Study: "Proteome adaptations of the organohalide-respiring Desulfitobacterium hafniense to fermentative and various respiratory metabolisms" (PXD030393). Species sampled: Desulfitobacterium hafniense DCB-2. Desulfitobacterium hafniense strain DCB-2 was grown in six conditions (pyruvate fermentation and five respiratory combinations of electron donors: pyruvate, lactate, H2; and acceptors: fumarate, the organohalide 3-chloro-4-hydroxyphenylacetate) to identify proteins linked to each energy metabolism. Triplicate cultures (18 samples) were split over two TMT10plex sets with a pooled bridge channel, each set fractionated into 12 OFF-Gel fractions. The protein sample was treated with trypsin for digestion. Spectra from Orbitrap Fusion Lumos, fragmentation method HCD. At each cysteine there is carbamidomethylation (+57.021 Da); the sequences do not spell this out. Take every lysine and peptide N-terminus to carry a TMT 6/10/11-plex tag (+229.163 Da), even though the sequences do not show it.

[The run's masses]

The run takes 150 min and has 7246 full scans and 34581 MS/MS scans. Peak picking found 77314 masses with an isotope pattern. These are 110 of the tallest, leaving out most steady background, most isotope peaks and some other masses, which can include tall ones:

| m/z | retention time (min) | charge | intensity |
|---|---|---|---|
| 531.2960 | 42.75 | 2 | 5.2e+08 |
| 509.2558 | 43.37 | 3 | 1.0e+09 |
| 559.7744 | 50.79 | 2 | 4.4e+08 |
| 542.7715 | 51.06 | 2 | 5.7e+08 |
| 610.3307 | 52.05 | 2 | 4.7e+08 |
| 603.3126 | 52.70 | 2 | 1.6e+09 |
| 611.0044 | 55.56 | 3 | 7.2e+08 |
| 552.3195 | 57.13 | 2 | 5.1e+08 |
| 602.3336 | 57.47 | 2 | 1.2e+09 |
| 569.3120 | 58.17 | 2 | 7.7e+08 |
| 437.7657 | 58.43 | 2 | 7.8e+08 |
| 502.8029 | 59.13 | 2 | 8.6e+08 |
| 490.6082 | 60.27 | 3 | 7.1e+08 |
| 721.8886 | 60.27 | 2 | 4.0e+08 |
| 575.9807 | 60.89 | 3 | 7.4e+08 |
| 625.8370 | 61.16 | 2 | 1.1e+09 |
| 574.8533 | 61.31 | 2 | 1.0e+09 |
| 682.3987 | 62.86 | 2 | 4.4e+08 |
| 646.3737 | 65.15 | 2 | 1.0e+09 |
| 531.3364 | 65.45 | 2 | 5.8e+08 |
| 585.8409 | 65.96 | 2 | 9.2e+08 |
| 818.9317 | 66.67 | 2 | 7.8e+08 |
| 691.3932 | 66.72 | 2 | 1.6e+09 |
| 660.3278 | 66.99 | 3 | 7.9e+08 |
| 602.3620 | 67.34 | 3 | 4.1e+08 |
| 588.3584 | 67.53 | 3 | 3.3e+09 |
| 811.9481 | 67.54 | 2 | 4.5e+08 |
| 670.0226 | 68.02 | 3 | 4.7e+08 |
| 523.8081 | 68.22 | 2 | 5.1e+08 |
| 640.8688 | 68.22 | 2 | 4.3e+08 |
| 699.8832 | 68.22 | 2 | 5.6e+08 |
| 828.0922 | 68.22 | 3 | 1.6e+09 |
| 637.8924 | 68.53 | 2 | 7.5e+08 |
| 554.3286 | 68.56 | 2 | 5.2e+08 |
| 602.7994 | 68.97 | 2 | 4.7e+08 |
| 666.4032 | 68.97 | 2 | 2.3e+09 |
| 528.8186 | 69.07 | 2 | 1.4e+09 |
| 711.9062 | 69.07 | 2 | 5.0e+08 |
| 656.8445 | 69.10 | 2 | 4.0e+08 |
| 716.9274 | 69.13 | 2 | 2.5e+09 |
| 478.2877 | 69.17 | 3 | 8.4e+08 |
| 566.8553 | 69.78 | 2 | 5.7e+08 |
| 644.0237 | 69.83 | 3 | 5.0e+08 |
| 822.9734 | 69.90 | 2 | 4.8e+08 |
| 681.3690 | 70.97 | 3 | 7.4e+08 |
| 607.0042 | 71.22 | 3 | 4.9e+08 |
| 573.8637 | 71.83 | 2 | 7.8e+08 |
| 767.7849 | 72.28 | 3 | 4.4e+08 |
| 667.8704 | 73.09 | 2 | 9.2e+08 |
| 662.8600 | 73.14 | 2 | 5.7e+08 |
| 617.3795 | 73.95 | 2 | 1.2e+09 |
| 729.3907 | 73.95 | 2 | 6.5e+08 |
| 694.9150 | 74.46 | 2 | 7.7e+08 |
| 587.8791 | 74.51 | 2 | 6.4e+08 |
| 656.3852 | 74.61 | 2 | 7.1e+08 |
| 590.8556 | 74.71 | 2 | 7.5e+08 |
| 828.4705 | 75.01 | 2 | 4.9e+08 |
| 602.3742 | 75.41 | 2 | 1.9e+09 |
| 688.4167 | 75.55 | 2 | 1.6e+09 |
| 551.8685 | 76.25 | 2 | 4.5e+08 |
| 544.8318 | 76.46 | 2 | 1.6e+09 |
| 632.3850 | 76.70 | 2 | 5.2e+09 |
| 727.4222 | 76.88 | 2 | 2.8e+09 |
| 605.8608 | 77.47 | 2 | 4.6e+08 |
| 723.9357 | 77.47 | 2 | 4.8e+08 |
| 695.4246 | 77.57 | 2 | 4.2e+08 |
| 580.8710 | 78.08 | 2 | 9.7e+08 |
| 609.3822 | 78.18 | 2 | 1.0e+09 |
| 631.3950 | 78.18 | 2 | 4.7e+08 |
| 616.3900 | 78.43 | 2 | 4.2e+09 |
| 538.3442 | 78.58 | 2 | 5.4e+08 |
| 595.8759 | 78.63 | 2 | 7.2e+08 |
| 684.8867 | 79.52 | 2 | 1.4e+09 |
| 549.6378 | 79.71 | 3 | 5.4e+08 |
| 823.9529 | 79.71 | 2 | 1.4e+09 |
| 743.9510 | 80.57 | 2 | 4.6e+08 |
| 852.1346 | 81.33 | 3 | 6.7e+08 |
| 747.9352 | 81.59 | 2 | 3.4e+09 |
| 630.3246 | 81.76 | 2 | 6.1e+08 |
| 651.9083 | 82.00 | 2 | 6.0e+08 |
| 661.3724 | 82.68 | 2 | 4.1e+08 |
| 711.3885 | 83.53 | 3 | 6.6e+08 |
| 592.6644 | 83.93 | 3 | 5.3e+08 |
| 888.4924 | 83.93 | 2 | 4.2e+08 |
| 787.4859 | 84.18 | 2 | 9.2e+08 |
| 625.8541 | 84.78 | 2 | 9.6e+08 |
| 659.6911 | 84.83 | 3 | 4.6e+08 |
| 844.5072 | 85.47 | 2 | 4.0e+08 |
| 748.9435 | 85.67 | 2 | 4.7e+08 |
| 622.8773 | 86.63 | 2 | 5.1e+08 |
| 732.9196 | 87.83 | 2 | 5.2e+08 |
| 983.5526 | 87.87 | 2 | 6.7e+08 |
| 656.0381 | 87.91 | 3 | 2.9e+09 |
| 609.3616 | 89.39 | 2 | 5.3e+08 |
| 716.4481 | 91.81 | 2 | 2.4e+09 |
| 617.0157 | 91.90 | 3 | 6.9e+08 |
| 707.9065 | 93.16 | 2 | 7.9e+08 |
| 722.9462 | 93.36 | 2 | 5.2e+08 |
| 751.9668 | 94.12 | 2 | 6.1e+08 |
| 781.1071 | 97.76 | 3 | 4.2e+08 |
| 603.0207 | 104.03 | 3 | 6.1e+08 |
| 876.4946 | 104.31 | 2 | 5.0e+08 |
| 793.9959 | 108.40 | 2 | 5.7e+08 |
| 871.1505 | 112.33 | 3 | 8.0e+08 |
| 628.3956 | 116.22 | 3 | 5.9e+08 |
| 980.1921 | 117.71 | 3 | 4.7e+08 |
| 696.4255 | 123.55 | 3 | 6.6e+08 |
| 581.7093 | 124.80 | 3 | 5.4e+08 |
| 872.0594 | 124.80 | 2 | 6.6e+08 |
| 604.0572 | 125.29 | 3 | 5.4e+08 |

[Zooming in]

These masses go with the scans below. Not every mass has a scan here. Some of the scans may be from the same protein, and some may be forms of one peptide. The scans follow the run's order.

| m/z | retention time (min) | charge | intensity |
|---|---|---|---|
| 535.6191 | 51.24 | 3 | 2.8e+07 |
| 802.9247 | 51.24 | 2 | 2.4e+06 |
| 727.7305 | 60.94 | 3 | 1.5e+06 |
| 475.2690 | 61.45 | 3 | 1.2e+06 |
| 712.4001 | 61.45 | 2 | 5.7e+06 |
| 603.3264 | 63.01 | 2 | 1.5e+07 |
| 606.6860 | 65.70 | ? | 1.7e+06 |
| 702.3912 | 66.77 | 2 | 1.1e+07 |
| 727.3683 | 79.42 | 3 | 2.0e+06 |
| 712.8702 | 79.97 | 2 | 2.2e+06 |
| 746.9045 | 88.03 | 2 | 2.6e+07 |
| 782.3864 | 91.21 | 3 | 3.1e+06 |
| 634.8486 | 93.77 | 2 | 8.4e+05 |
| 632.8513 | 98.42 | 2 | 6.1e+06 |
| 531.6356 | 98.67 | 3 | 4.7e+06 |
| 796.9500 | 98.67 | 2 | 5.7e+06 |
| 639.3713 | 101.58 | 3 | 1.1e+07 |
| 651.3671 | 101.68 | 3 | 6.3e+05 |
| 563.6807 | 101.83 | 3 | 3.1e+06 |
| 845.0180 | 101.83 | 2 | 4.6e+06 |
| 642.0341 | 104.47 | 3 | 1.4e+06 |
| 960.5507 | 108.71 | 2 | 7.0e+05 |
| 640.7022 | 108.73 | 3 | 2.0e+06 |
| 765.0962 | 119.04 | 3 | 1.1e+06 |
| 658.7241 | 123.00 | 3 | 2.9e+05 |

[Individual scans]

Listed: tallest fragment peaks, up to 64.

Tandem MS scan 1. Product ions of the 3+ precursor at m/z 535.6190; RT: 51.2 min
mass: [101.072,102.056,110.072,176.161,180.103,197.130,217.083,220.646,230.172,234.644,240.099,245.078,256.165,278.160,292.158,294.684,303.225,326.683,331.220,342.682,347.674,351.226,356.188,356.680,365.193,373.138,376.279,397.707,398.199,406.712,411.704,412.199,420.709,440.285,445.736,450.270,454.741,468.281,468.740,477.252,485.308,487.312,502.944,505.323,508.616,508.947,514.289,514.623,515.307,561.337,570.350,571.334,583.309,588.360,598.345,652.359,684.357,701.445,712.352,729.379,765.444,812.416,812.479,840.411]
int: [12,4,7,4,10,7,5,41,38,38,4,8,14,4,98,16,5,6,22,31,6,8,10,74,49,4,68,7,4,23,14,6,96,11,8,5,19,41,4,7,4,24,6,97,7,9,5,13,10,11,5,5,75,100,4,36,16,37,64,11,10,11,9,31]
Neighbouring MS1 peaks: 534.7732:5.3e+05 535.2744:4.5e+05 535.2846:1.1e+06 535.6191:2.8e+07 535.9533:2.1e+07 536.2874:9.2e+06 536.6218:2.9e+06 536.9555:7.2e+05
Proposed peptide: THDEQLM(ox)EK
Match confidence: secure
Next best: nothing close
Source protein: Peptidase U32 (Dhaf_0229, B8G0M8)
Fragment matches: 376.279 is y1 | 505.323 is y2 | 652.359 is y3 | 326.683 is y3^2+ | 765.444 is y4 | 331.220 is b1 | 468.281 is b2 | 234.644 is b2^2+ | 583.309 is b3 | 292.158 is b3^2+ | 712.352 is b4 | 356.680 is b4^2+ | 840.411 is b5 | 420.709 is b5^2+ | 477.252 is b6^2+ | 487.312 is y2-H2O | 588.360 is y3-CH4SO | 294.684 is y3-CH4SO^2+ | 701.445 is y4-CH4SO | 450.270 is b2-H2O | 347.674 is b4-H2O^2+ | 411.704 is b5-H2O^2+ | 412.199 is b5-NH3^2+ | 468.740 is b6-NH3^2+ | 303.225 is a1 | 440.285 is a2 | 684.357 is a4 | 812.416 is a5 | 514.289 is precursor-CH4SO^3+ | 217.083 is internal DE-CO | 245.078 is internal DE | 373.138 is internal DEQ | 101.072 is immonium Q | 102.056 is immonium E | 110.072 is immonium H | 230.172 is intact tag

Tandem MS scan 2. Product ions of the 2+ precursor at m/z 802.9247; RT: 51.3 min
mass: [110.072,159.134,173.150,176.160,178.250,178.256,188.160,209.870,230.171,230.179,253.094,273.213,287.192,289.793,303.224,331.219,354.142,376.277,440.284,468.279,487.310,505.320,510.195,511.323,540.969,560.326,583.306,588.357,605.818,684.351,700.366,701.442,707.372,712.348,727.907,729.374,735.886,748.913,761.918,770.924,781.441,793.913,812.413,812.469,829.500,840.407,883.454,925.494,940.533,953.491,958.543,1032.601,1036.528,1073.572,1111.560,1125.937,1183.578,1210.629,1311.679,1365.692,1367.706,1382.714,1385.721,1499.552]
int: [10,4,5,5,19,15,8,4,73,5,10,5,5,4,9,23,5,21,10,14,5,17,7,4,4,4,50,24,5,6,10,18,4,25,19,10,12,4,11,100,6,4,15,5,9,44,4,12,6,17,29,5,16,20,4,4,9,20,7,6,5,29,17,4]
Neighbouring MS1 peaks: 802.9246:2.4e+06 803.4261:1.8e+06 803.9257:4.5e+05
Same neutral mass as scan 1, at another charge and at about the same time. Recurring here: that scan's b1, b2, b3, b4, b5, y1 and y2.
Proposed peptide: THDEQLM(ox)EK
Match confidence: secure
Next best: nothing close
Source protein: Peptidase U32 (Dhaf_0229, B8G0M8)
Fragment matches: 376.277 is y1 | 505.320 is y2 | 331.219 is b1 | 468.279 is b2 | 583.306 is b3 | 712.348 is b4 | 840.407 is b5 | 953.491 is b6 | 487.310 is y2-H2O | 588.357 is y3-CH4SO | 701.442 is y4-CH4SO | 829.500 is y5-CH4SO | 958.543 is y6-CH4SO | 1073.572 is y7-CH4SO | 1210.629 is y8-CH4SO | 1036.528 is b7-CH4SO | 303.224 is a1 | 440.284 is a2 | 684.351 is a4 | 812.413 is a5 | 925.494 is a6 | 770.924 is precursor-CH4SO^2+ | 793.913 is precursor-H2O^2+ | 510.195 is internal HDEQ | 110.072 is immonium H | 230.171 is intact tag

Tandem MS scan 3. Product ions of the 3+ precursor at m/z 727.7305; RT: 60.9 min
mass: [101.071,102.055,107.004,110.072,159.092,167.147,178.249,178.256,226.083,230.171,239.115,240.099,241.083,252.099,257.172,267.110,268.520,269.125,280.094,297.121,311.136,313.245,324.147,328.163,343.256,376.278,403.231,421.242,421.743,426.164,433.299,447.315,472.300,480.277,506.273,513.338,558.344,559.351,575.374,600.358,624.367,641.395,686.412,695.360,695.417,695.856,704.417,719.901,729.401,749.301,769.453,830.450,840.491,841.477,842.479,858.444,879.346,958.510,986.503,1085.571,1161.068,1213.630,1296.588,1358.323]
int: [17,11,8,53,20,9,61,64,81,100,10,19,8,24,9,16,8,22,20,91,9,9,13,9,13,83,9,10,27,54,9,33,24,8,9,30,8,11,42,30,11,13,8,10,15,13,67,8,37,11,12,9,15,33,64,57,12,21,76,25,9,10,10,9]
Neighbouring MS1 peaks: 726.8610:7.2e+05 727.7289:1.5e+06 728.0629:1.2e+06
Proposed peptide: LEQEEQVQQAQQHK
Match confidence: secure
Next best: nothing close
Source protein: Peptidase U32 (Dhaf_0229, B8G0M8)
Fragment matches: 376.278 is y1 | 513.338 is y2 | 257.172 is y2^2+ | 641.395 is y3 | 769.453 is y4 | 840.491 is y5 | 343.256 is b1 | 472.300 is b2 | 600.358 is b3 | 729.401 is b4 | 858.444 is b5 | 986.503 is b6 | 1085.571 is b7 | 1213.630 is b8 | 624.367 is y3-NH3 | 830.450 is a5 | 958.510 is a6 | 328.163 is internal QQA | 101.071 is immonium Q | 102.055 is immonium E | 110.072 is immonium H | 230.171 is intact tag

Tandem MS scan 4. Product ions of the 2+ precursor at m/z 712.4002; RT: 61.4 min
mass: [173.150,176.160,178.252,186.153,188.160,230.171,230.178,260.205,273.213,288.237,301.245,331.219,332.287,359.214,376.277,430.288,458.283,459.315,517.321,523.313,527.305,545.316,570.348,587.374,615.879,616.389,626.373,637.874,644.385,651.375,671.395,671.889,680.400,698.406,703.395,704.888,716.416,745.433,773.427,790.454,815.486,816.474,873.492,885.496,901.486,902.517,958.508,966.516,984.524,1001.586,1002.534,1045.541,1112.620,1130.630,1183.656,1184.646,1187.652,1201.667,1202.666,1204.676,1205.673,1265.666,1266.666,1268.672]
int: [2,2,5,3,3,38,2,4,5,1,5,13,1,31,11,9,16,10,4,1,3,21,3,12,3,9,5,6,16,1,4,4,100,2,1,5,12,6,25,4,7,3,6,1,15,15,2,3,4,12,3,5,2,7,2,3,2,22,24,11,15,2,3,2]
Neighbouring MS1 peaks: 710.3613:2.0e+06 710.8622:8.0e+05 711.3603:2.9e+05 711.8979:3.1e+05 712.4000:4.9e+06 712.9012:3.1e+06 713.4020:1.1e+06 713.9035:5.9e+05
Proposed peptide: EVSVEQM(ox)K
Match confidence: secure
Next best: nothing close
Source protein: Peptidase U32 (Dhaf_0229, B8G0M8)
Fragment matches: 376.277 is y1 | 523.313 is y2 | 651.375 is y3 | 966.516 is y6 | 359.214 is b1 | 458.283 is b2 | 545.316 is b3 | 644.385 is b4 | 773.427 is b5 | 901.486 is b6 | 459.315 is y2-CH4SO | 587.374 is y3-CH4SO | 716.416 is y4-CH4SO | 815.486 is y5-CH4SO | 902.517 is y6-CH4SO | 1001.586 is y7-CH4SO | 527.305 is b3-H2O | 626.373 is b4-H2O | 984.524 is b7-CH4SO | 331.219 is a1 | 430.288 is a2 | 517.321 is a3 | 616.389 is a4 | 745.433 is a5 | 873.492 is a6 | 680.400 is precursor-CH4SO^2+ | 703.395 is precursor-H2O^2+ | 230.171 is intact tag

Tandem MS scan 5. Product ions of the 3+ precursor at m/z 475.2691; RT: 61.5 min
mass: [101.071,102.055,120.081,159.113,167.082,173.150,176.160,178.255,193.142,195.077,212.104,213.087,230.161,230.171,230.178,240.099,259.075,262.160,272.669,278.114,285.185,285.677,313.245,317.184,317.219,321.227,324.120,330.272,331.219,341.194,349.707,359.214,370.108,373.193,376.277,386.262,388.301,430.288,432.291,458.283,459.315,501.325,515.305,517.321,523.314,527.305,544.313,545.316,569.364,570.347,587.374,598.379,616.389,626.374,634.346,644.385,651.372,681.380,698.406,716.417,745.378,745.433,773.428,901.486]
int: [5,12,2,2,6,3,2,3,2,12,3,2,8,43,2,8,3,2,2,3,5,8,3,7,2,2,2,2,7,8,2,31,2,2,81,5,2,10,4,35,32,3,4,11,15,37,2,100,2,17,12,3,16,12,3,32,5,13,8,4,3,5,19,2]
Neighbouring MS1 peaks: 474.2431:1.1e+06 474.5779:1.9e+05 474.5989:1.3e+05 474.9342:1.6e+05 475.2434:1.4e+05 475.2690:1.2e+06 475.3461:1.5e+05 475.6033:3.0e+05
Same neutral mass as scan 4, at another charge and at about the same time. The peaks in common include that scan's b2, b3, b4, b5, b6, y1, y2 and y3.
Proposed peptide: EVSVEQM(ox)K
Match confidence: secure
Next best: nothing close
Source protein: Peptidase U32 (Dhaf_0229, B8G0M8)
Fragment matches: 376.277 is y1 | 523.314 is y2 | 262.160 is y2^2+ | 651.372 is y3 | 359.214 is b1 | 458.283 is b2 | 545.316 is b3 | 644.385 is b4 | 773.428 is b5 | 901.486 is b6 | 459.315 is y2-CH4SO | 230.161 is y2-CH4SO^2+ | 587.374 is y3-CH4SO | 634.346 is y3-NH3 | 716.417 is y4-CH4SO | 527.305 is b3-H2O | 626.374 is b4-H2O | 331.219 is a1 | 430.288 is a2 | 517.321 is a3 | 616.389 is a4 | 745.433 is a5 | 101.071 is immonium Q | 102.055 is immonium E | 230.171 is intact tag

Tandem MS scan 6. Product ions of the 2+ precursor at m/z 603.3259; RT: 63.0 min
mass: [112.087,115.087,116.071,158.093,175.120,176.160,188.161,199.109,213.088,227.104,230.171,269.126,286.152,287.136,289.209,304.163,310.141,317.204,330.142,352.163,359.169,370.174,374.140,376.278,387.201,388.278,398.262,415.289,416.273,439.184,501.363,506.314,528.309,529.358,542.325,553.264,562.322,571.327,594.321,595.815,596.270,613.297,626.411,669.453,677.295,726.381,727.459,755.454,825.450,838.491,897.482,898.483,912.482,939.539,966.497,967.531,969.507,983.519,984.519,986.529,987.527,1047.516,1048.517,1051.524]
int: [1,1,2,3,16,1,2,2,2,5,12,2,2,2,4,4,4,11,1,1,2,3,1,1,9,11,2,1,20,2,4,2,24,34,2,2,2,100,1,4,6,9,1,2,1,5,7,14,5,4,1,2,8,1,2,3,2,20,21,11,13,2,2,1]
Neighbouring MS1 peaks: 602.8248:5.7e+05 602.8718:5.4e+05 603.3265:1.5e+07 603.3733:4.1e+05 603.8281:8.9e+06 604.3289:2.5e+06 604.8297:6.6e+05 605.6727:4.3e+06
Proposed peptide: SVLPEM(ox)ER
Match confidence: secure
Next best: nothing close
Source protein: Peptidase U32 (Dhaf_0229, B8G0M8)
Fragment matches: 175.120 is y1 | 304.163 is y2 | 677.295 is y5 | 317.204 is b1 | 416.273 is b2 | 529.358 is b3 | 626.411 is b4 | 755.454 is b5 | 158.093 is y1-NH3 | 286.152 is y2-H2O | 287.136 is y2-NH3 | 387.201 is y3-CH4SO | 613.297 is y5-CH4SO | 330.142 is y5-H2O^2+ | 726.381 is y6-CH4SO | 825.450 is y7-CH4SO | 398.262 is b2-H2O | 838.491 is b6-CH4SO | 967.531 is b7-CH4SO | 289.209 is a1 | 388.278 is a2 | 501.363 is a3 | 727.459 is a5 | 571.327 is precursor-CH4SO^2+ | 594.321 is precursor-H2O^2+ | 374.140 is internal PEM(ox) | 112.087 is immonium R-NH3 | 230.171 is intact tag

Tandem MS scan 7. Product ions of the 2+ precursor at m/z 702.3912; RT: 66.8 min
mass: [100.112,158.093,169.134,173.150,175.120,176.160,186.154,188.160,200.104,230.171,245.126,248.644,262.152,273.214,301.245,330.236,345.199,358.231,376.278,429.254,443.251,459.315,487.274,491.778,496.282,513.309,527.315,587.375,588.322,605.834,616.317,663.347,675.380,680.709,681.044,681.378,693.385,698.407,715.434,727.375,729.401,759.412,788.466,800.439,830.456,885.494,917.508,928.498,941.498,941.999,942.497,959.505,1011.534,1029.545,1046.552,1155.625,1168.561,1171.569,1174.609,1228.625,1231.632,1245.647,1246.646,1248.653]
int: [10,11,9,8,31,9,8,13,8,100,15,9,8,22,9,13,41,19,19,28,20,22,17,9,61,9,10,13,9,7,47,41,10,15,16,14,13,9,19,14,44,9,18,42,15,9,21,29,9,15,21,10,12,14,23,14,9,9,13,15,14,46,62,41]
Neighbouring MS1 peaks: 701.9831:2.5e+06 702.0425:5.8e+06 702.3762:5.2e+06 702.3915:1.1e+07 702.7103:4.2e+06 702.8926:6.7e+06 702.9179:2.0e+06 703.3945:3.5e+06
Proposed peptide: QEELAQTISR
Match confidence: secure
Next best: nothing close
Source protein: Trimethylamine-N-oxide reductase (Cytochrome c) (Dhaf_4918, B8G0H6)
Fragment matches: 175.120 is y1 | 262.152 is y2 | 675.380 is y6 | 788.466 is y7 | 917.508 is y8 | 1046.552 is y9 | 358.231 is b1 | 487.274 is b2 | 616.317 is b3 | 729.401 is b4 | 800.439 is b5 | 928.498 is b6 | 1029.545 is b7 | 158.093 is y1-NH3 | 245.126 is y2-NH3 | 1011.534 is b7-H2O | 330.236 is a1 | 588.322 is a3 | 693.385 is precursor-H2O^2+ | 230.171 is intact tag

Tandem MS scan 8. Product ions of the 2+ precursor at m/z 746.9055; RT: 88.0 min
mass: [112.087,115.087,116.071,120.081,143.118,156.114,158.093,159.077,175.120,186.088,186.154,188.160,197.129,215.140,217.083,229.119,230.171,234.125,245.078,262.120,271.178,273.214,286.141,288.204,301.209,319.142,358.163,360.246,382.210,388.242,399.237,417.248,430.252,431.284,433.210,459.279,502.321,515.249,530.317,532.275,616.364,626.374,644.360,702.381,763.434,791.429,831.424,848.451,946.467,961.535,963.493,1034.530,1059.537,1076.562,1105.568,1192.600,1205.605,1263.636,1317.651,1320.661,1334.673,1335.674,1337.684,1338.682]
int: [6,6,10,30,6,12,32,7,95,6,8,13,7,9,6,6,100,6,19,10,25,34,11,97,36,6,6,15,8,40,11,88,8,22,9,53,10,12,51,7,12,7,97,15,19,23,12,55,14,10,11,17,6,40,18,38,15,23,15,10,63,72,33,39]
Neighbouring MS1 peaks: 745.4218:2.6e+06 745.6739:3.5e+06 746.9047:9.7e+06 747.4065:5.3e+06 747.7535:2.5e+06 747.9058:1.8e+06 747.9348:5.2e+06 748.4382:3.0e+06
Proposed peptide: ASAANFGLDELR
Match confidence: secure
Next best: nothing close
Source protein: Peptidase U32 (Dhaf_0229, B8G0M8)
Fragment matches: 175.120 is y1 | 288.204 is y2 | 417.248 is y3 | 532.275 is y4 | 702.381 is y6 | 963.493 is y8 | 1034.530 is y9 | 1105.568 is y10 | 1192.600 is y11 | 301.209 is b1 | 388.242 is b2 | 459.279 is b3 | 530.317 is b4 | 644.360 is b5 | 791.429 is b6 | 848.451 is b7 | 961.535 is b8 | 1076.562 is b9 | 1205.605 is b10 | 158.093 is y1-NH3 | 271.178 is y2-NH3 | 399.237 is y3-H2O | 515.249 is y4-NH3 | 946.467 is y8-NH3 | 831.424 is b7-NH3 | 1059.537 is b9-NH3 | 273.214 is a1 | 360.246 is a2 | 431.284 is a3 | 502.321 is a4 | 616.364 is a5 | 763.434 is a6 | 159.077 is internal SA | 186.088 is internal AN | 217.083 is internal DE-CO | 229.119 is internal LD | 234.125 is internal NF-CO | 245.078 is internal DE | 262.120 is internal NF | 286.141 is internal GLD | 319.142 is internal NFG | 358.163 is internal LDE | 433.210 is internal FGLD | 112.087 is immonium R-NH3 | 120.081 is immonium F | 230.171 is intact tag

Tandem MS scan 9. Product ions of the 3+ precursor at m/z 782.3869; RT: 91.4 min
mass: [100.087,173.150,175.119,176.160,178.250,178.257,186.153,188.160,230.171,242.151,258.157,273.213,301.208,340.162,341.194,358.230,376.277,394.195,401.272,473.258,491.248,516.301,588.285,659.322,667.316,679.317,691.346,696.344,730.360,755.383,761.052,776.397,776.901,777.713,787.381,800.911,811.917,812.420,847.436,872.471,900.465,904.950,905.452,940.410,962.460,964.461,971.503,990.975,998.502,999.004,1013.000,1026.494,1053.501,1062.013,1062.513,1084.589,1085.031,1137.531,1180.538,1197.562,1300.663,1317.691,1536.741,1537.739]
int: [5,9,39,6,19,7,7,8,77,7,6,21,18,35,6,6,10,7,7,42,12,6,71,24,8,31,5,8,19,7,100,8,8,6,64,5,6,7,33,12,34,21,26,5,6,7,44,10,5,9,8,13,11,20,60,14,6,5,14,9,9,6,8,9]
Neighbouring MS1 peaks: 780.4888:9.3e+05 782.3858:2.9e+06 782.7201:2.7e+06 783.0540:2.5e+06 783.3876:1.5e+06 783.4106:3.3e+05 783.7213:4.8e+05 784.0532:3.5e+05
Proposed peptide: no peptide assigned

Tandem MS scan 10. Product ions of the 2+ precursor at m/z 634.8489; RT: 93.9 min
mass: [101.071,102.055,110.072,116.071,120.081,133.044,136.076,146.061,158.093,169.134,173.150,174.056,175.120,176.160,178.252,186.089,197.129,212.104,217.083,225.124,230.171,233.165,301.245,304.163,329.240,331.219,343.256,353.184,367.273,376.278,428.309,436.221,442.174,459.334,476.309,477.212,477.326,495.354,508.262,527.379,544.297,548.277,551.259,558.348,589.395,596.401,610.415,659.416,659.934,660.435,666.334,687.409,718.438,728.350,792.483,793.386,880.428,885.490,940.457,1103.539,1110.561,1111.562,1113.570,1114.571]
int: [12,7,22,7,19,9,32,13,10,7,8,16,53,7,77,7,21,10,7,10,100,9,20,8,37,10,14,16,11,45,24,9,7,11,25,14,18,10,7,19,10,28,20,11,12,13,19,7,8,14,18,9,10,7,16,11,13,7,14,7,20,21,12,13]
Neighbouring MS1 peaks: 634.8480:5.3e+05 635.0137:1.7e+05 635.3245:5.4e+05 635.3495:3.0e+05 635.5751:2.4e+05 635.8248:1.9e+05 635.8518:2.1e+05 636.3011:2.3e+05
Proposed peptide: VFLEGW(kyn)ER
Match confidence: probable
Next best: nothing close
Source protein: Peptidase U32 (Dhaf_0229, B8G0M8)
Fragment matches: 175.120 is y1 | 304.163 is y2 | 551.259 is y4 | 793.386 is y6 | 940.457 is y7 | 329.240 is b1 | 476.309 is b2 | 589.395 is b3 | 718.438 is b4 | 158.093 is y1-NH3 | 477.212 is y3-NH3 | 301.245 is a1 | 102.055 is immonium E | 120.081 is immonium F | 230.171 is intact tag

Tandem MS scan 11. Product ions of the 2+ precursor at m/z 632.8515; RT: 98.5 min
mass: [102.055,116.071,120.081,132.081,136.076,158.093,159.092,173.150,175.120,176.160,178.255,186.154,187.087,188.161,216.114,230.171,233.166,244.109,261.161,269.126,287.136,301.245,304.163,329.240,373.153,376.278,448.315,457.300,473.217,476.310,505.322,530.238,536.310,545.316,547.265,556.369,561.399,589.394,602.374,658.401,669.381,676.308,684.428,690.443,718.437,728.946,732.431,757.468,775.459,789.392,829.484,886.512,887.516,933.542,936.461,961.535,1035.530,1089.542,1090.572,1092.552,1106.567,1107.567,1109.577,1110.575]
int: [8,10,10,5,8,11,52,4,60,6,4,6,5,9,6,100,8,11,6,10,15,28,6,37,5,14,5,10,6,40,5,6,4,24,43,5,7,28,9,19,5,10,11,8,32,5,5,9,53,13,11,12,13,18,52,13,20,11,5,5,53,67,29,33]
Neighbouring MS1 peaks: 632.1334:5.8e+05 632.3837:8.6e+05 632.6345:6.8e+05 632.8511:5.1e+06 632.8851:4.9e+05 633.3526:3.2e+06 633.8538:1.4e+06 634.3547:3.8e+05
Relative to scan 10, the neutral mass is about 3.99 Da lighter. Recurring here: scan 10's b1, b2, b3, b4, y1 and y2. Moved by the same mass: scan 10's y4 to 547.265, y6 to 789.392, y7 to 936.461.
Proposed peptide: VFLEGWER
Match confidence: secure
Next best: nothing close
Source protein: Peptidase U32 (Dhaf_0229, B8G0M8)
Fragment matches: 175.120 is y1 | 304.163 is y2 | 547.265 is y4 | 676.308 is y5 | 789.392 is y6 | 936.461 is y7 | 329.240 is b1 | 476.310 is b2 | 589.394 is b3 | 718.437 is b4 | 775.459 is b5 | 961.535 is b6 | 158.093 is y1-NH3 | 287.136 is y2-NH3 | 473.217 is y3-NH3 | 530.238 is y4-NH3 | 301.245 is a1 | 448.315 is a2 | 561.399 is a3 | 690.443 is a4 | 933.542 is a6 | 216.114 is internal GW-CO | 233.166 is internal FL-CO | 244.109 is internal GW | 261.161 is internal FL | 373.153 is internal EGW | 102.055 is immonium E | 120.081 is immonium F | 159.092 is immonium W | 230.171 is intact tag

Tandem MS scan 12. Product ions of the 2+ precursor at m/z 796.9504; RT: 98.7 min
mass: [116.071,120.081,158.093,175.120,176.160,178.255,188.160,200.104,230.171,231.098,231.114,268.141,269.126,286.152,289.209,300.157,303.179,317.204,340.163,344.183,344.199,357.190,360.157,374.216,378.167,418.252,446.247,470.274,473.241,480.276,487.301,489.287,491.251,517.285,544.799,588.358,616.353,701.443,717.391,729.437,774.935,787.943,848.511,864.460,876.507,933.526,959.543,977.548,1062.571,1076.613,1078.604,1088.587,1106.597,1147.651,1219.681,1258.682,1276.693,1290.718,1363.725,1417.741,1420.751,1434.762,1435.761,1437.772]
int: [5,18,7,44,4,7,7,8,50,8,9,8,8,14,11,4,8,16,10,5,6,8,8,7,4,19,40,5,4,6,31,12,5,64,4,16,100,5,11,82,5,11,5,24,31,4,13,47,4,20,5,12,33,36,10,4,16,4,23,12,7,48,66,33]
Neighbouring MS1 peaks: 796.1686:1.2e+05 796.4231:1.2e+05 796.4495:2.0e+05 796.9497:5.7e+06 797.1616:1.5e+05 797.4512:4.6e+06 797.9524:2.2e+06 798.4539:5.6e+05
Proposed peptide: SEAVIFTELAQR
Match confidence: secure
Next best: nothing close
Source protein: Trimethylamine-N-oxide reductase (Cytochrome c) (Dhaf_4918, B8G0H6)
Fragment matches: 175.120 is y1 | 303.179 is y2 | 374.216 is y3 | 487.301 is y4 | 717.391 is y6 | 864.460 is y7 | 1076.613 is y9 | 1147.651 is y10 | 1276.693 is y11 | 317.204 is b1 | 446.247 is b2 | 517.285 is b3 | 616.353 is b4 | 729.437 is b5 | 876.507 is b6 | 977.548 is b7 | 1106.597 is b8 | 1219.681 is b9 | 1290.718 is b10 | 158.093 is y1-NH3 | 286.152 is y2-NH3 | 357.190 is y3-NH3 | 470.274 is y4-NH3 | 480.276 is y8-H2O^2+ | 1258.682 is y11-H2O | 959.543 is b7-H2O | 1088.587 is b8-H2O | 289.209 is a1 | 418.252 is a2 | 489.287 is a3 | 588.358 is a4 | 701.443 is a5 | 848.511 is a6 | 1078.604 is a8 | 787.943 is precursor-H2O^2+ | 200.104 is internal AQ | 231.098 is internal TE | 300.157 is internal EAV | 344.183 is internal TEL | 360.157 is internal FTE-H2O | 378.167 is internal FTE | 491.251 is internal IFTE | 120.081 is immonium F | 230.171 is intact tag

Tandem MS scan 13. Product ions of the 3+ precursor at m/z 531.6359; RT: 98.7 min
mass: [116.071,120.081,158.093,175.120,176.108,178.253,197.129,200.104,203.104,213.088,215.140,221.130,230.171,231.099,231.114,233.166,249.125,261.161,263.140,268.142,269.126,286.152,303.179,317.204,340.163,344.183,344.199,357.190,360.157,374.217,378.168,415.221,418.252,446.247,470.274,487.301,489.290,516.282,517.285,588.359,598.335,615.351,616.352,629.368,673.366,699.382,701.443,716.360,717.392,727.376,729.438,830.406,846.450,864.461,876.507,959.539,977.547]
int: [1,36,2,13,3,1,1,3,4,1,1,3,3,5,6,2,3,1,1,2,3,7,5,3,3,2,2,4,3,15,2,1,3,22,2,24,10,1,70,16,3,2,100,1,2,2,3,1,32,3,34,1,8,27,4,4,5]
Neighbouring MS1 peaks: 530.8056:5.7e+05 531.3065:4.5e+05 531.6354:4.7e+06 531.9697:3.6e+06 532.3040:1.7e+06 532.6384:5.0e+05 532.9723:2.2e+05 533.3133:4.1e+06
Same neutral mass as scan 12, at another charge and at about the same time. Shared peaks include that scan's b6, b7, y1, y2, y3, y4, y6 and y7.
Proposed peptide: SEAVIFTELAQR
Match confidence: secure
Next best: nothing close
Source protein: Trimethylamine-N-oxide reductase (Cytochrome c) (Dhaf_4918, B8G0H6)
Fragment matches: 175.120 is y1 | 303.179 is y2 | 374.217 is y3 | 487.301 is y4 | 717.392 is y6 | 864.461 is y7 | 317.204 is b1 | 446.247 is b2 | 517.285 is b3 | 616.352 is b4 | 729.438 is b5 | 876.507 is b6 | 977.547 is b7 | 158.093 is y1-NH3 | 286.152 is y2-NH3 | 357.190 is y3-NH3 | 470.274 is y4-NH3 | 699.382 is y6-H2O | 846.450 is y7-H2O | 959.539 is b7-H2O | 418.252 is a2 | 489.290 is a3 | 588.359 is a4 | 701.443 is a5 | 200.104 is internal AQ | 203.104 is internal TE-CO | 213.088 is internal TE-H2O | 221.130 is internal FT-CO | 231.099 is internal TE | 231.114 is internal FT-H2O | 233.166 is internal IF-CO | 249.125 is internal FT | 261.161 is internal IF | 344.183 is internal TEL | 360.157 is internal FTE-H2O | 378.168 is internal FTE | 415.221 is internal TELA | 120.081 is immonium F | 230.171 is intact tag

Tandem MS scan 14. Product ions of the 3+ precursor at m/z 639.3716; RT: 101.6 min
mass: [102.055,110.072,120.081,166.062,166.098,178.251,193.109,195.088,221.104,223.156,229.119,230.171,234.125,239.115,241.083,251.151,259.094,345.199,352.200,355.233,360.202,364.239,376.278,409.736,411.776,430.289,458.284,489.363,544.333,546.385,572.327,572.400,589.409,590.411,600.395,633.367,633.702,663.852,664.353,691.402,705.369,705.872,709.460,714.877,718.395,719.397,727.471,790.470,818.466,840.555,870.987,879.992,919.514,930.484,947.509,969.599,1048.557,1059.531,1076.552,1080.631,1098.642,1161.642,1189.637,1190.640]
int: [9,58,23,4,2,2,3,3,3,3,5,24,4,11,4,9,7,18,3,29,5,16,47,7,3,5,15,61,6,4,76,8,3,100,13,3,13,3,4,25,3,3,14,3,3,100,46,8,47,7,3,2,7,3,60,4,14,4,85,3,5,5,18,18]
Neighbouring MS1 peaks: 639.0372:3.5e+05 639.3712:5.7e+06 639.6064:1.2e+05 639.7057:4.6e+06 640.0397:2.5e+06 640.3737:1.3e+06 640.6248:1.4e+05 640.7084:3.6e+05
Proposed peptide: DLNFVEEIHTLK
Match confidence: secure
Next best: nothing close
Source protein: Peptidase U32 (Dhaf_0229, B8G0M8)
Fragment matches: 376.278 is y1 | 489.363 is y2 | 590.411 is y3 | 727.471 is y4 | 364.239 is y4^2+ | 840.555 is y5 | 969.599 is y6 | 1098.642 is y7 | 345.199 is b1 | 458.284 is b2 | 572.327 is b3 | 719.397 is b4 | 818.466 is b5 | 947.509 is b6 | 1076.552 is b7 | 1189.637 is b8 | 663.852 is b9^2+ | 572.400 is y3-H2O | 709.460 is y4-H2O | 355.233 is y4-H2O^2+ | 411.776 is y5-H2O^2+ | 1080.631 is y7-H2O | 930.484 is b6-NH3 | 1059.531 is b7-NH3 | 705.369 is b10-H2O^2+ | 430.289 is a2 | 544.333 is a3 | 691.402 is a4 | 790.470 is a5 | 919.514 is a6 | 1048.557 is a7 | 1161.642 is a8 | 633.367 is precursor-H2O^3+ | 633.702 is precursor-NH3^3+ | 221.104 is internal HT-H2O | 223.156 is internal IH-CO | 229.119 is internal VE | 239.115 is internal HT | 241.083 is internal EE-H2O | 251.151 is internal IH | 259.094 is internal EE | 352.200 is internal IHT | 102.055 is immonium E | 110.072 is immonium H | 120.081 is immonium F | 230.171 is intact tag | 664.353 is b9^2+ isotope | 705.872 is b10-H2O^2+ isotope | 1190.640 is b8 isotope

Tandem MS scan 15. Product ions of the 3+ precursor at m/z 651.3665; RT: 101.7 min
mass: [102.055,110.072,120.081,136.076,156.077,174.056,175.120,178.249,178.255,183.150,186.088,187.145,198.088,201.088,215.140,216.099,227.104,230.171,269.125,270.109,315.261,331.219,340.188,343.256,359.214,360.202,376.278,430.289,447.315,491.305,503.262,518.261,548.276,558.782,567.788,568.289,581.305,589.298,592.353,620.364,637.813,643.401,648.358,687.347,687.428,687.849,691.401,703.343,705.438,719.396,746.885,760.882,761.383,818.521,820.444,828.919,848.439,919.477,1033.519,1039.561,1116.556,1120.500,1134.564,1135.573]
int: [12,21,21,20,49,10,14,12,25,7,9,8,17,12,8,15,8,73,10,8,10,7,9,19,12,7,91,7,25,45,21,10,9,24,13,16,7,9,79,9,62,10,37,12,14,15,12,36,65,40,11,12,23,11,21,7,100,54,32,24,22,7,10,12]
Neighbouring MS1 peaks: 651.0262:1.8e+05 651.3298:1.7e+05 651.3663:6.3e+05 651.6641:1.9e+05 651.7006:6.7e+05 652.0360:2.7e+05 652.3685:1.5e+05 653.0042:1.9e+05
Proposed peptide: ISW(diox)AEANTLLTDK
Match confidence: probable
Next best: nothing close
Source protein: Trimethylamine-N-oxide reductase (Cytochrome c) (Dhaf_4918, B8G0H6)
Fragment matches: 376.278 is y1 | 491.305 is y2 | 592.353 is y3 | 705.438 is y4 | 818.521 is y5 | 343.256 is b1 | 430.289 is b2 | 648.358 is b3 | 719.396 is b4 | 848.439 is b5 | 919.477 is b6 | 1033.519 is b7 | 1134.564 is b8 | 687.428 is y4-H2O | 1116.556 is b8-H2O | 315.261 is a1 | 620.364 is a3 | 691.401 is a4 | 820.444 is a5 | 186.088 is internal AN | 187.145 is internal TL-CO | 198.088 is internal NT-H2O | 201.088 is internal AE | 215.140 is internal TL | 216.099 is internal NT | 102.055 is immonium E | 230.171 is intact tag | 1135.573 is b8 isotope

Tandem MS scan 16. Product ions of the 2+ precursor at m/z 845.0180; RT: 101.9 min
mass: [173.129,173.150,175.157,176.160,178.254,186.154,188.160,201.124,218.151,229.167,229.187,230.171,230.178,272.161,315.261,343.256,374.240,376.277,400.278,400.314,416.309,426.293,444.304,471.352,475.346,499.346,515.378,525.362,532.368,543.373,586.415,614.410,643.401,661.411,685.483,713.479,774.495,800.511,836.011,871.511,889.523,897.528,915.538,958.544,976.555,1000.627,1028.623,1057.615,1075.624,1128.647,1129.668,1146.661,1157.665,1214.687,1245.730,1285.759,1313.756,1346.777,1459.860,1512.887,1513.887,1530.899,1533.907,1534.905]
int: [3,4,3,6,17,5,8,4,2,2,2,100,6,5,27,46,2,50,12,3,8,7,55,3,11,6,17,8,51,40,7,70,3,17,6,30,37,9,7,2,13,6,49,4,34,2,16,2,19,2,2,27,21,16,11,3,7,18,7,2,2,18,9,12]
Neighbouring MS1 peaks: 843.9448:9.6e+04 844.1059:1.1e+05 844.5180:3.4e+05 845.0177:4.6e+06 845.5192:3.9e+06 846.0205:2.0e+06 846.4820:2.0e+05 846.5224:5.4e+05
Proposed peptide: LTVAVSDLEGVK
Match confidence: secure
Next best: nothing close
Source protein: Peptidase U32 (Dhaf_0229, B8G0M8)
Fragment matches: 376.277 is y1 | 475.346 is y2 | 532.368 is y3 | 661.411 is y4 | 774.495 is y5 | 889.523 is y6 | 976.555 is y7 | 1075.624 is y8 | 1146.661 is y9 | 1245.730 is y10 | 1346.777 is y11 | 343.256 is b1 | 444.304 is b2 | 543.373 is b3 | 614.410 is b4 | 713.479 is b5 | 800.511 is b6 | 915.538 is b7 | 1028.623 is b8 | 1157.665 is b9 | 1214.687 is b10 | 1313.756 is b11 | 643.401 is y4-H2O | 871.511 is y6-H2O | 958.544 is y7-H2O | 1057.615 is y8-H2O | 1128.647 is y9-H2O | 426.293 is b2-H2O | 525.362 is b3-H2O | 897.528 is b7-H2O | 315.261 is a1 | 416.309 is a2 | 515.378 is a3 | 586.415 is a4 | 685.483 is a5 | 1000.627 is a8 | 1129.668 is a9 | 1285.759 is a11 | 836.011 is precursor-H2O^2+ | 173.129 is internal TV-CO | 201.124 is internal TV | 272.161 is internal TVA | 230.171 is intact tag

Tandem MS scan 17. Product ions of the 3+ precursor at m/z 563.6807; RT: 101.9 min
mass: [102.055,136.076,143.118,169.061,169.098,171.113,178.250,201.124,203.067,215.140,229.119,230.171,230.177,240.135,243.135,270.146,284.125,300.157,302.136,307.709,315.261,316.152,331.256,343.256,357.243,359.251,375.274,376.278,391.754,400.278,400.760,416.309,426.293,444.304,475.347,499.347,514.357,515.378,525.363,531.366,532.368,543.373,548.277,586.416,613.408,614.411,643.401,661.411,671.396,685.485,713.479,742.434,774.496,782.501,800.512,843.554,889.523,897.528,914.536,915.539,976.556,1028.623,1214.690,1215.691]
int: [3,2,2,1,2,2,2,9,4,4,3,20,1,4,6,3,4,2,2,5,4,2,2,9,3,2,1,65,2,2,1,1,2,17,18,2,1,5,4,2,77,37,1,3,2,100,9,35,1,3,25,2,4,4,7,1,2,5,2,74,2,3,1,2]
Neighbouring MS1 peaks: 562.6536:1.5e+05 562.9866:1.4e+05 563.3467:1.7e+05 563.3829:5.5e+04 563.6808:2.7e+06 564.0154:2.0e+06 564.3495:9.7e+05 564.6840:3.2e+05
Same neutral mass as scan 16, in a different charge state and at about the same time. The peaks in common include that scan's b10, y1, y2, y3, y4, y5, y6 and y7.
Proposed peptide: LTVAVSDLEGVK
Match confidence: secure
Next best: nothing close
Source protein: Peptidase U32 (Dhaf_0229, B8G0M8)
Fragment matches: 376.278 is y1 | 475.347 is y2 | 532.368 is y3 | 661.411 is y4 | 774.496 is y5 | 889.523 is y6 | 976.556 is y7 | 343.256 is b1 | 444.304 is b2 | 543.373 is b3 | 614.411 is b4 | 713.479 is b5 | 800.512 is b6 | 915.539 is b7 | 1028.623 is b8 | 1214.690 is b10 | 359.251 is y1-NH3 | 514.357 is y3-H2O | 643.401 is y4-H2O | 426.293 is b2-H2O | 525.363 is b3-H2O | 782.501 is b6-H2O | 897.528 is b7-H2O | 315.261 is a1 | 416.309 is a2 | 515.378 is a3 | 586.416 is a4 | 685.485 is a5 | 143.118 is internal VA-CO | 171.113 is internal VA | 201.124 is internal TV | 203.067 is internal SD | 215.140 is internal LE-CO | 229.119 is internal DL | 243.135 is internal LE | 284.125 is internal VSD-H2O | 300.157 is internal LEG | 302.136 is internal VSD | 316.152 is internal SDL | 102.055 is immonium E | 230.171 is intact tag | 1215.691 is b10 isotope

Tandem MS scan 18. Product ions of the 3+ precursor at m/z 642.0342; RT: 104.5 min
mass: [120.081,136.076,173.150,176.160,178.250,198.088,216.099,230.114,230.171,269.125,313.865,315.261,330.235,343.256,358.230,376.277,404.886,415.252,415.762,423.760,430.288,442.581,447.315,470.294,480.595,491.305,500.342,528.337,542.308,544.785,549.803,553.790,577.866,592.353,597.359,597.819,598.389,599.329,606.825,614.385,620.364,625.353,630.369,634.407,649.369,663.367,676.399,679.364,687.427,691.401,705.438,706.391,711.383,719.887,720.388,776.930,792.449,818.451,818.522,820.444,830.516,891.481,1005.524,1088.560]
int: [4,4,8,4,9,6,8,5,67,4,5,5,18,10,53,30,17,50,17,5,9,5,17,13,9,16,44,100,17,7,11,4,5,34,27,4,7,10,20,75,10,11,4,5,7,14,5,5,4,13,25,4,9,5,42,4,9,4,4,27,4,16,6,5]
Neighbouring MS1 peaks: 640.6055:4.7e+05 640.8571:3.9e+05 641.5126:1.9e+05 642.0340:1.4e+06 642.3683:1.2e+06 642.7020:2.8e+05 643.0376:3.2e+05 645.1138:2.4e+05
Compared with scan 15, the neutral mass is about 28.00 Da lighter. The peaks in common include scan 15's b1, b2, y1, y2, y3, y4 and y5. Moved by the same mass: that scan's b3 to 620.364, b4 to 691.401, b5 to 820.444, b6 to 891.481, b7 to 1005.524.
Proposed peptide: ISW(kyn)AEANTLLTDK
Match confidence: probable
Next best: nothing close
Source protein: Trimethylamine-N-oxide reductase (Cytochrome c) (Dhaf_4918, B8G0H6)
Fragment matches: 376.277 is y1 | 491.305 is y2 | 592.353 is y3 | 705.438 is y4 | 818.522 is y5 | 343.256 is b1 | 430.288 is b2 | 620.364 is b3 | 691.401 is b4 | 820.444 is b5 | 891.481 is b6 | 1005.524 is b7 | 687.427 is y4-H2O | 1088.560 is b8-H2O | 315.261 is a1 | 792.449 is a5 | 230.171 is intact tag

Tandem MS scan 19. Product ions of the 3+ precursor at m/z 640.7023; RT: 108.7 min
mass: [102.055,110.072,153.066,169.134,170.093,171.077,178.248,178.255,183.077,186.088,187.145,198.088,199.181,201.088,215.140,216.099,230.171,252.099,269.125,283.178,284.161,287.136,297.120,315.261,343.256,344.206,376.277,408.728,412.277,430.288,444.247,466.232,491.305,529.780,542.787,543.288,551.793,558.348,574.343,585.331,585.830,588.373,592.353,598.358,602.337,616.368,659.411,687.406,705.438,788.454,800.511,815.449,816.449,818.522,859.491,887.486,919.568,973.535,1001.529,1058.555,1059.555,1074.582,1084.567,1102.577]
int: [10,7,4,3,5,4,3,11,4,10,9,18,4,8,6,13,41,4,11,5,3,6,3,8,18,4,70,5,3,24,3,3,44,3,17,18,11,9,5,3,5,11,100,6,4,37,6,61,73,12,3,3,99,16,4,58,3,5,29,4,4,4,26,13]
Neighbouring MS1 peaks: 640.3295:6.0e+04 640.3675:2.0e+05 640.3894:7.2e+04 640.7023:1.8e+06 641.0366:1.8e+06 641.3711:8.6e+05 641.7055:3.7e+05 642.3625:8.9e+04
Against scan 18, the neutral mass is about 4.00 Da lighter. The peaks in common include that scan's b1, b2, y1, y2, y3, y4 and y5. Shifted by that mass: scan 18's b3 to 616.368, b4 to 687.406, b5 to 816.449, b6 to 887.486, b7 to 1001.529.
Proposed peptide: ISWAEANTLLTDK
Match confidence: secure
Next best: nothing close
Source protein: Trimethylamine-N-oxide reductase (Cytochrome c) (Dhaf_4918, B8G0H6)
Fragment matches: 376.277 is y1 | 491.305 is y2 | 592.353 is y3 | 705.438 is y4 | 818.522 is y5 | 919.568 is y6 | 343.256 is b1 | 430.288 is b2 | 616.368 is b3 | 687.406 is b4 | 816.449 is b5 | 887.486 is b6 | 1001.529 is b7 | 1102.577 is b8 | 574.343 is y3-H2O | 800.511 is y5-H2O | 412.277 is b2-H2O | 598.358 is b3-H2O | 1084.567 is b8-H2O | 315.261 is a1 | 588.373 is a3 | 659.411 is a4 | 788.454 is a5 | 859.491 is a6 | 973.535 is a7 | 1074.582 is a8 | 183.077 is internal AE-H2O | 186.088 is internal AN | 187.145 is internal TL-CO | 198.088 is internal NT-H2O | 201.088 is internal AE | 215.140 is internal TL | 216.099 is internal NT | 269.125 is internal ANT-H2O | 287.136 is internal ANT | 102.055 is immonium E | 230.171 is intact tag

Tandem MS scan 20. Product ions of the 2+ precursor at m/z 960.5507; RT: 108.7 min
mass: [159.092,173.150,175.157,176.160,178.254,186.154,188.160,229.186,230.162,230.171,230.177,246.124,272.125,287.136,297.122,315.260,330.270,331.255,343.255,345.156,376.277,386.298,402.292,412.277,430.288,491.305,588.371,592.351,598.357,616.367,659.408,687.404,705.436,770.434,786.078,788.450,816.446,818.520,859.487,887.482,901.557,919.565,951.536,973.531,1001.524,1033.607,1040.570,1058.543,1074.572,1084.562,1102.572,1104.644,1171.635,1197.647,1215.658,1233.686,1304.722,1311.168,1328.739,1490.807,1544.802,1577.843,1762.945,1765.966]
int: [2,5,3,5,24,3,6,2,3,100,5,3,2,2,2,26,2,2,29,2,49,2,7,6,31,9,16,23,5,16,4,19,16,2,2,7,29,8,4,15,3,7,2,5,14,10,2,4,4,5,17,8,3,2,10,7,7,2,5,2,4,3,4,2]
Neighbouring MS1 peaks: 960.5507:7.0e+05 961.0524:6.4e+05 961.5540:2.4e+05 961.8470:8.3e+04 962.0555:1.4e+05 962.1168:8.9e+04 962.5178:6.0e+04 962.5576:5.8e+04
Same neutral mass as scan 19, in a different charge state and at about the same time. The peaks in common include scan 19's b7, b8, y1, y2, y3, y4, y5 and y6.
Proposed peptide: ISWAEANTLLTDK
Match confidence: secure
Next best: nothing close
Source protein: Trimethylamine-N-oxide reductase (Cytochrome c) (Dhaf_4918, B8G0H6)
Fragment matches: 376.277 is y1 | 491.305 is y2 | 592.351 is y3 | 705.436 is y4 | 818.520 is y5 | 919.565 is y6 | 1033.607 is y7 | 1104.644 is y8 | 1233.686 is y9 | 1304.722 is y10 | 1490.807 is y11 | 1577.843 is y12 | 343.255 is b1 | 430.288 is b2 | 616.367 is b3 | 687.404 is b4 | 816.446 is b5 | 887.482 is b6 | 1001.524 is b7 | 1102.572 is b8 | 1215.658 is b9 | 1328.739 is b10 | 1544.802 is b12 | 901.557 is y6-H2O | 412.277 is b2-H2O | 598.357 is b3-H2O | 1084.562 is b8-H2O | 1197.647 is b9-H2O | 315.260 is a1 | 402.292 is a2 | 588.371 is a3 | 659.408 is a4 | 788.450 is a5 | 859.487 is a6 | 973.531 is a7 | 1074.572 is a8 | 951.536 is precursor-H2O^2+ | 272.125 is internal AEA | 287.136 is internal ANT | 345.156 is internal SWA | 159.092 is immonium W | 230.171 is intact tag

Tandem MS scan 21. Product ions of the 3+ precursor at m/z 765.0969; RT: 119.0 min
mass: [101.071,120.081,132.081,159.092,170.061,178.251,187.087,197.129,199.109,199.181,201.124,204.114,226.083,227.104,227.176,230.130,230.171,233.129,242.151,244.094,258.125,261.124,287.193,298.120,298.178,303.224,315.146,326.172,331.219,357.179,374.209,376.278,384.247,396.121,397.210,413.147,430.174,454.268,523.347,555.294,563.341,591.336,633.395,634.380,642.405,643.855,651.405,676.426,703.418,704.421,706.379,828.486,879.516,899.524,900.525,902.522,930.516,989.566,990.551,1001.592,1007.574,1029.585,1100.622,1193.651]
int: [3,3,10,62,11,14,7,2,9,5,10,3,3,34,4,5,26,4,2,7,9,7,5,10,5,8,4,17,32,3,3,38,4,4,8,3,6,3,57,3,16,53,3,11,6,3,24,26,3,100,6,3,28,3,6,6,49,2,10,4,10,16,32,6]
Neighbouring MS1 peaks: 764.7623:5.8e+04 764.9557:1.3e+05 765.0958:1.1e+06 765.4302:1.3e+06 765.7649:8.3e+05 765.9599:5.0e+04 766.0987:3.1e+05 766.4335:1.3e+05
Proposed peptide: TPYIPEVAWQDLQFK
Match confidence: secure
Next best: nothing close
Source protein: Trimethylamine-N-oxide reductase (Cytochrome c) (Dhaf_4918, B8G0H6)
Fragment matches: 376.278 is y1 | 523.347 is y2 | 651.405 is y3 | 879.516 is y5 | 1007.574 is y6 | 1193.651 is y7 | 331.219 is b1 | 591.336 is b3 | 704.421 is b4 | 930.516 is b6 | 1029.585 is b7 | 1100.622 is b8 | 633.395 is y3-H2O | 634.380 is y3-NH3 | 989.566 is y6-H2O | 990.551 is y6-NH3 | 303.224 is a1 | 563.341 is a3 | 676.426 is a4 | 902.522 is a6 | 1001.592 is a7 | 199.109 is internal PE-CO | 227.104 is internal PE | 230.130 is internal AW-CO | 233.129 is internal PY-CO | 242.151 is internal LQ | 244.094 is internal QD | 258.125 is internal AW | 261.124 is internal PY | 315.146 is internal WQ | 326.172 is internal PEV | 357.179 is internal QDL | 374.209 is internal PYI | 397.210 is internal PEVA | 430.174 is internal WQD | 101.071 is immonium Q | 120.081 is immonium F | 159.092 is immonium W | 230.171 is intact tag

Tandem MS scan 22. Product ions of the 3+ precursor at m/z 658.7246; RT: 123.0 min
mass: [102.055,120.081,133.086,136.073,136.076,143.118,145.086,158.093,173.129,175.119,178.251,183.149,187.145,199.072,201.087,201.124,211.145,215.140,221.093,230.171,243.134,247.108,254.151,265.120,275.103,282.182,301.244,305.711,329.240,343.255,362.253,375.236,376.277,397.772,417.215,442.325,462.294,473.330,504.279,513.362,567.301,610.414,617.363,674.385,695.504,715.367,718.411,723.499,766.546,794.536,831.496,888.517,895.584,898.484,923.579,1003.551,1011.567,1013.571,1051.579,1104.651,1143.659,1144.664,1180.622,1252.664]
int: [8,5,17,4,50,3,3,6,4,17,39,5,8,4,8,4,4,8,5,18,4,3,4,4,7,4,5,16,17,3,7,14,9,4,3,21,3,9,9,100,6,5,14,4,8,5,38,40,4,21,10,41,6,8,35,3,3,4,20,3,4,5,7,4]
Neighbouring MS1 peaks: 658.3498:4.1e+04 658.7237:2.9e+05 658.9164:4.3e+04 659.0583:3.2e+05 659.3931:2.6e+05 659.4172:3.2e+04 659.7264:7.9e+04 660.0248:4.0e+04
Proposed peptide: VLAPLAEYGITLESLR
Match confidence: secure
Next best: nothing close
Source protein: Trimethylamine-N-oxide reductase (Cytochrome c) (Dhaf_4918, B8G0H6)
Fragment matches: 175.119 is y1 | 375.236 is y3 | 504.279 is y4 | 617.363 is y5 | 718.411 is y6 | 831.496 is y7 | 888.517 is y8 | 1051.579 is y9 | 1180.622 is y10 | 329.240 is b1 | 442.325 is b2 | 513.362 is b3 | 610.414 is b4 | 723.499 is b5 | 794.536 is b6 | 923.579 is b7 | 1143.659 is b9 | 158.093 is y1-NH3 | 301.244 is a1 | 695.504 is a5 | 766.546 is a6 | 895.584 is a7 | 173.129 is internal SL-CO | 183.149 is internal PL-CO | 187.145 is internal IT-CO | 201.087 is internal AE | 201.124 is internal SL | 211.145 is internal PL | 215.140 is internal IT | 221.093 is internal YG | 243.134 is internal LE | 282.182 is internal LAP | 102.055 is immonium E | 136.076 is immonium Y | 230.171 is intact tag | 1144.664 is b9 isotope

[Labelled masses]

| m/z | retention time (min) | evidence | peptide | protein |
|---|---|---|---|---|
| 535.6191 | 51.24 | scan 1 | THDEQLM(ox)EK | Peptidase U32 (B8G0M8) |
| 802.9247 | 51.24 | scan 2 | THDEQLM(ox)EK | Peptidase U32 (B8G0M8) |
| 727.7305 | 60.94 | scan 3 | LEQEEQVQQAQQHK | Peptidase U32 (B8G0M8) |
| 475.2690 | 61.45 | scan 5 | EVSVEQM(ox)K | Peptidase U32 (B8G0M8) |
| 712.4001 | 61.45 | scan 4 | EVSVEQM(ox)K | Peptidase U32 (B8G0M8) |
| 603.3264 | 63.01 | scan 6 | SVLPEM(ox)ER | Peptidase U32 (B8G0M8) |
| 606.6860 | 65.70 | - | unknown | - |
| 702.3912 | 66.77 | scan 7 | QEELAQTISR | Trimethylamine-N-oxide reductase (Cytochrome c) (B8G0H6) |
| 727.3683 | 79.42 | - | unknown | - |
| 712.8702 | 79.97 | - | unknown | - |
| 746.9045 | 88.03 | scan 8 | ASAANFGLDELR | Peptidase U32 (B8G0M8) |
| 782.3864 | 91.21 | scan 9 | unknown | - |
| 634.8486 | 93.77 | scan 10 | VFLEGW(kyn)ER | Peptidase U32 (B8G0M8) |
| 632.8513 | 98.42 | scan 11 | VFLEGWER | Peptidase U32 (B8G0M8) |
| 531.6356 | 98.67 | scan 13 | SEAVIFTELAQR | Trimethylamine-N-oxide reductase (Cytochrome c) (B8G0H6) |
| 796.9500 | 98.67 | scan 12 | SEAVIFTELAQR | Trimethylamine-N-oxide reductase (Cytochrome c) (B8G0H6) |
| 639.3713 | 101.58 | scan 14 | DLNFVEEIHTLK | Peptidase U32 (B8G0M8) |
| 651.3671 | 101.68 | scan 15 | ISW(diox)AEANTLLTDK | Trimethylamine-N-oxide reductase (Cytochrome c) (B8G0H6) |
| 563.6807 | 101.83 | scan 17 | LTVAVSDLEGVK | Peptidase U32 (B8G0M8) |
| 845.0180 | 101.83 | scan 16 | LTVAVSDLEGVK | Peptidase U32 (B8G0M8) |
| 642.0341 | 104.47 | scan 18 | ISW(kyn)AEANTLLTDK | Trimethylamine-N-oxide reductase (Cytochrome c) (B8G0H6) |
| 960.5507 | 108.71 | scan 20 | ISWAEANTLLTDK | Trimethylamine-N-oxide reductase (Cytochrome c) (B8G0H6) |
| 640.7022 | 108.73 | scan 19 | ISWAEANTLLTDK | Trimethylamine-N-oxide reductase (Cytochrome c) (B8G0H6) |
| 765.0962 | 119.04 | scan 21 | TPYIPEVAWQDLQFK | Trimethylamine-N-oxide reductase (Cytochrome c) (B8G0H6) |
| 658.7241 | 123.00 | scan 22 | VLAPLAEYGITLESLR | Trimethylamine-N-oxide reductase (Cytochrome c) (B8G0H6) |

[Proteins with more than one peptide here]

- Scans 1, 2, 3, 4, 5, 6, 8, 10, 11, 14, 16 and 17: 8 peptides of Peptidase U32 (Dhaf_0229, B8G0M8). These scans cover residues 46-57, 114-121, 151-158, 233-244, 406-414, 545-558, 576-587 and 828-835 of its 872 residues.
- Scans 7, 12, 13, 15, 18, 19, 20, 21 and 22: 5 peptides of Trimethylamine-N-oxide reductase (Cytochrome c) (Dhaf_4918, B8G0H6). These scans cover residues 74-86, 270-279, 446-457, 475-490 and 496-510 of its 668 residues.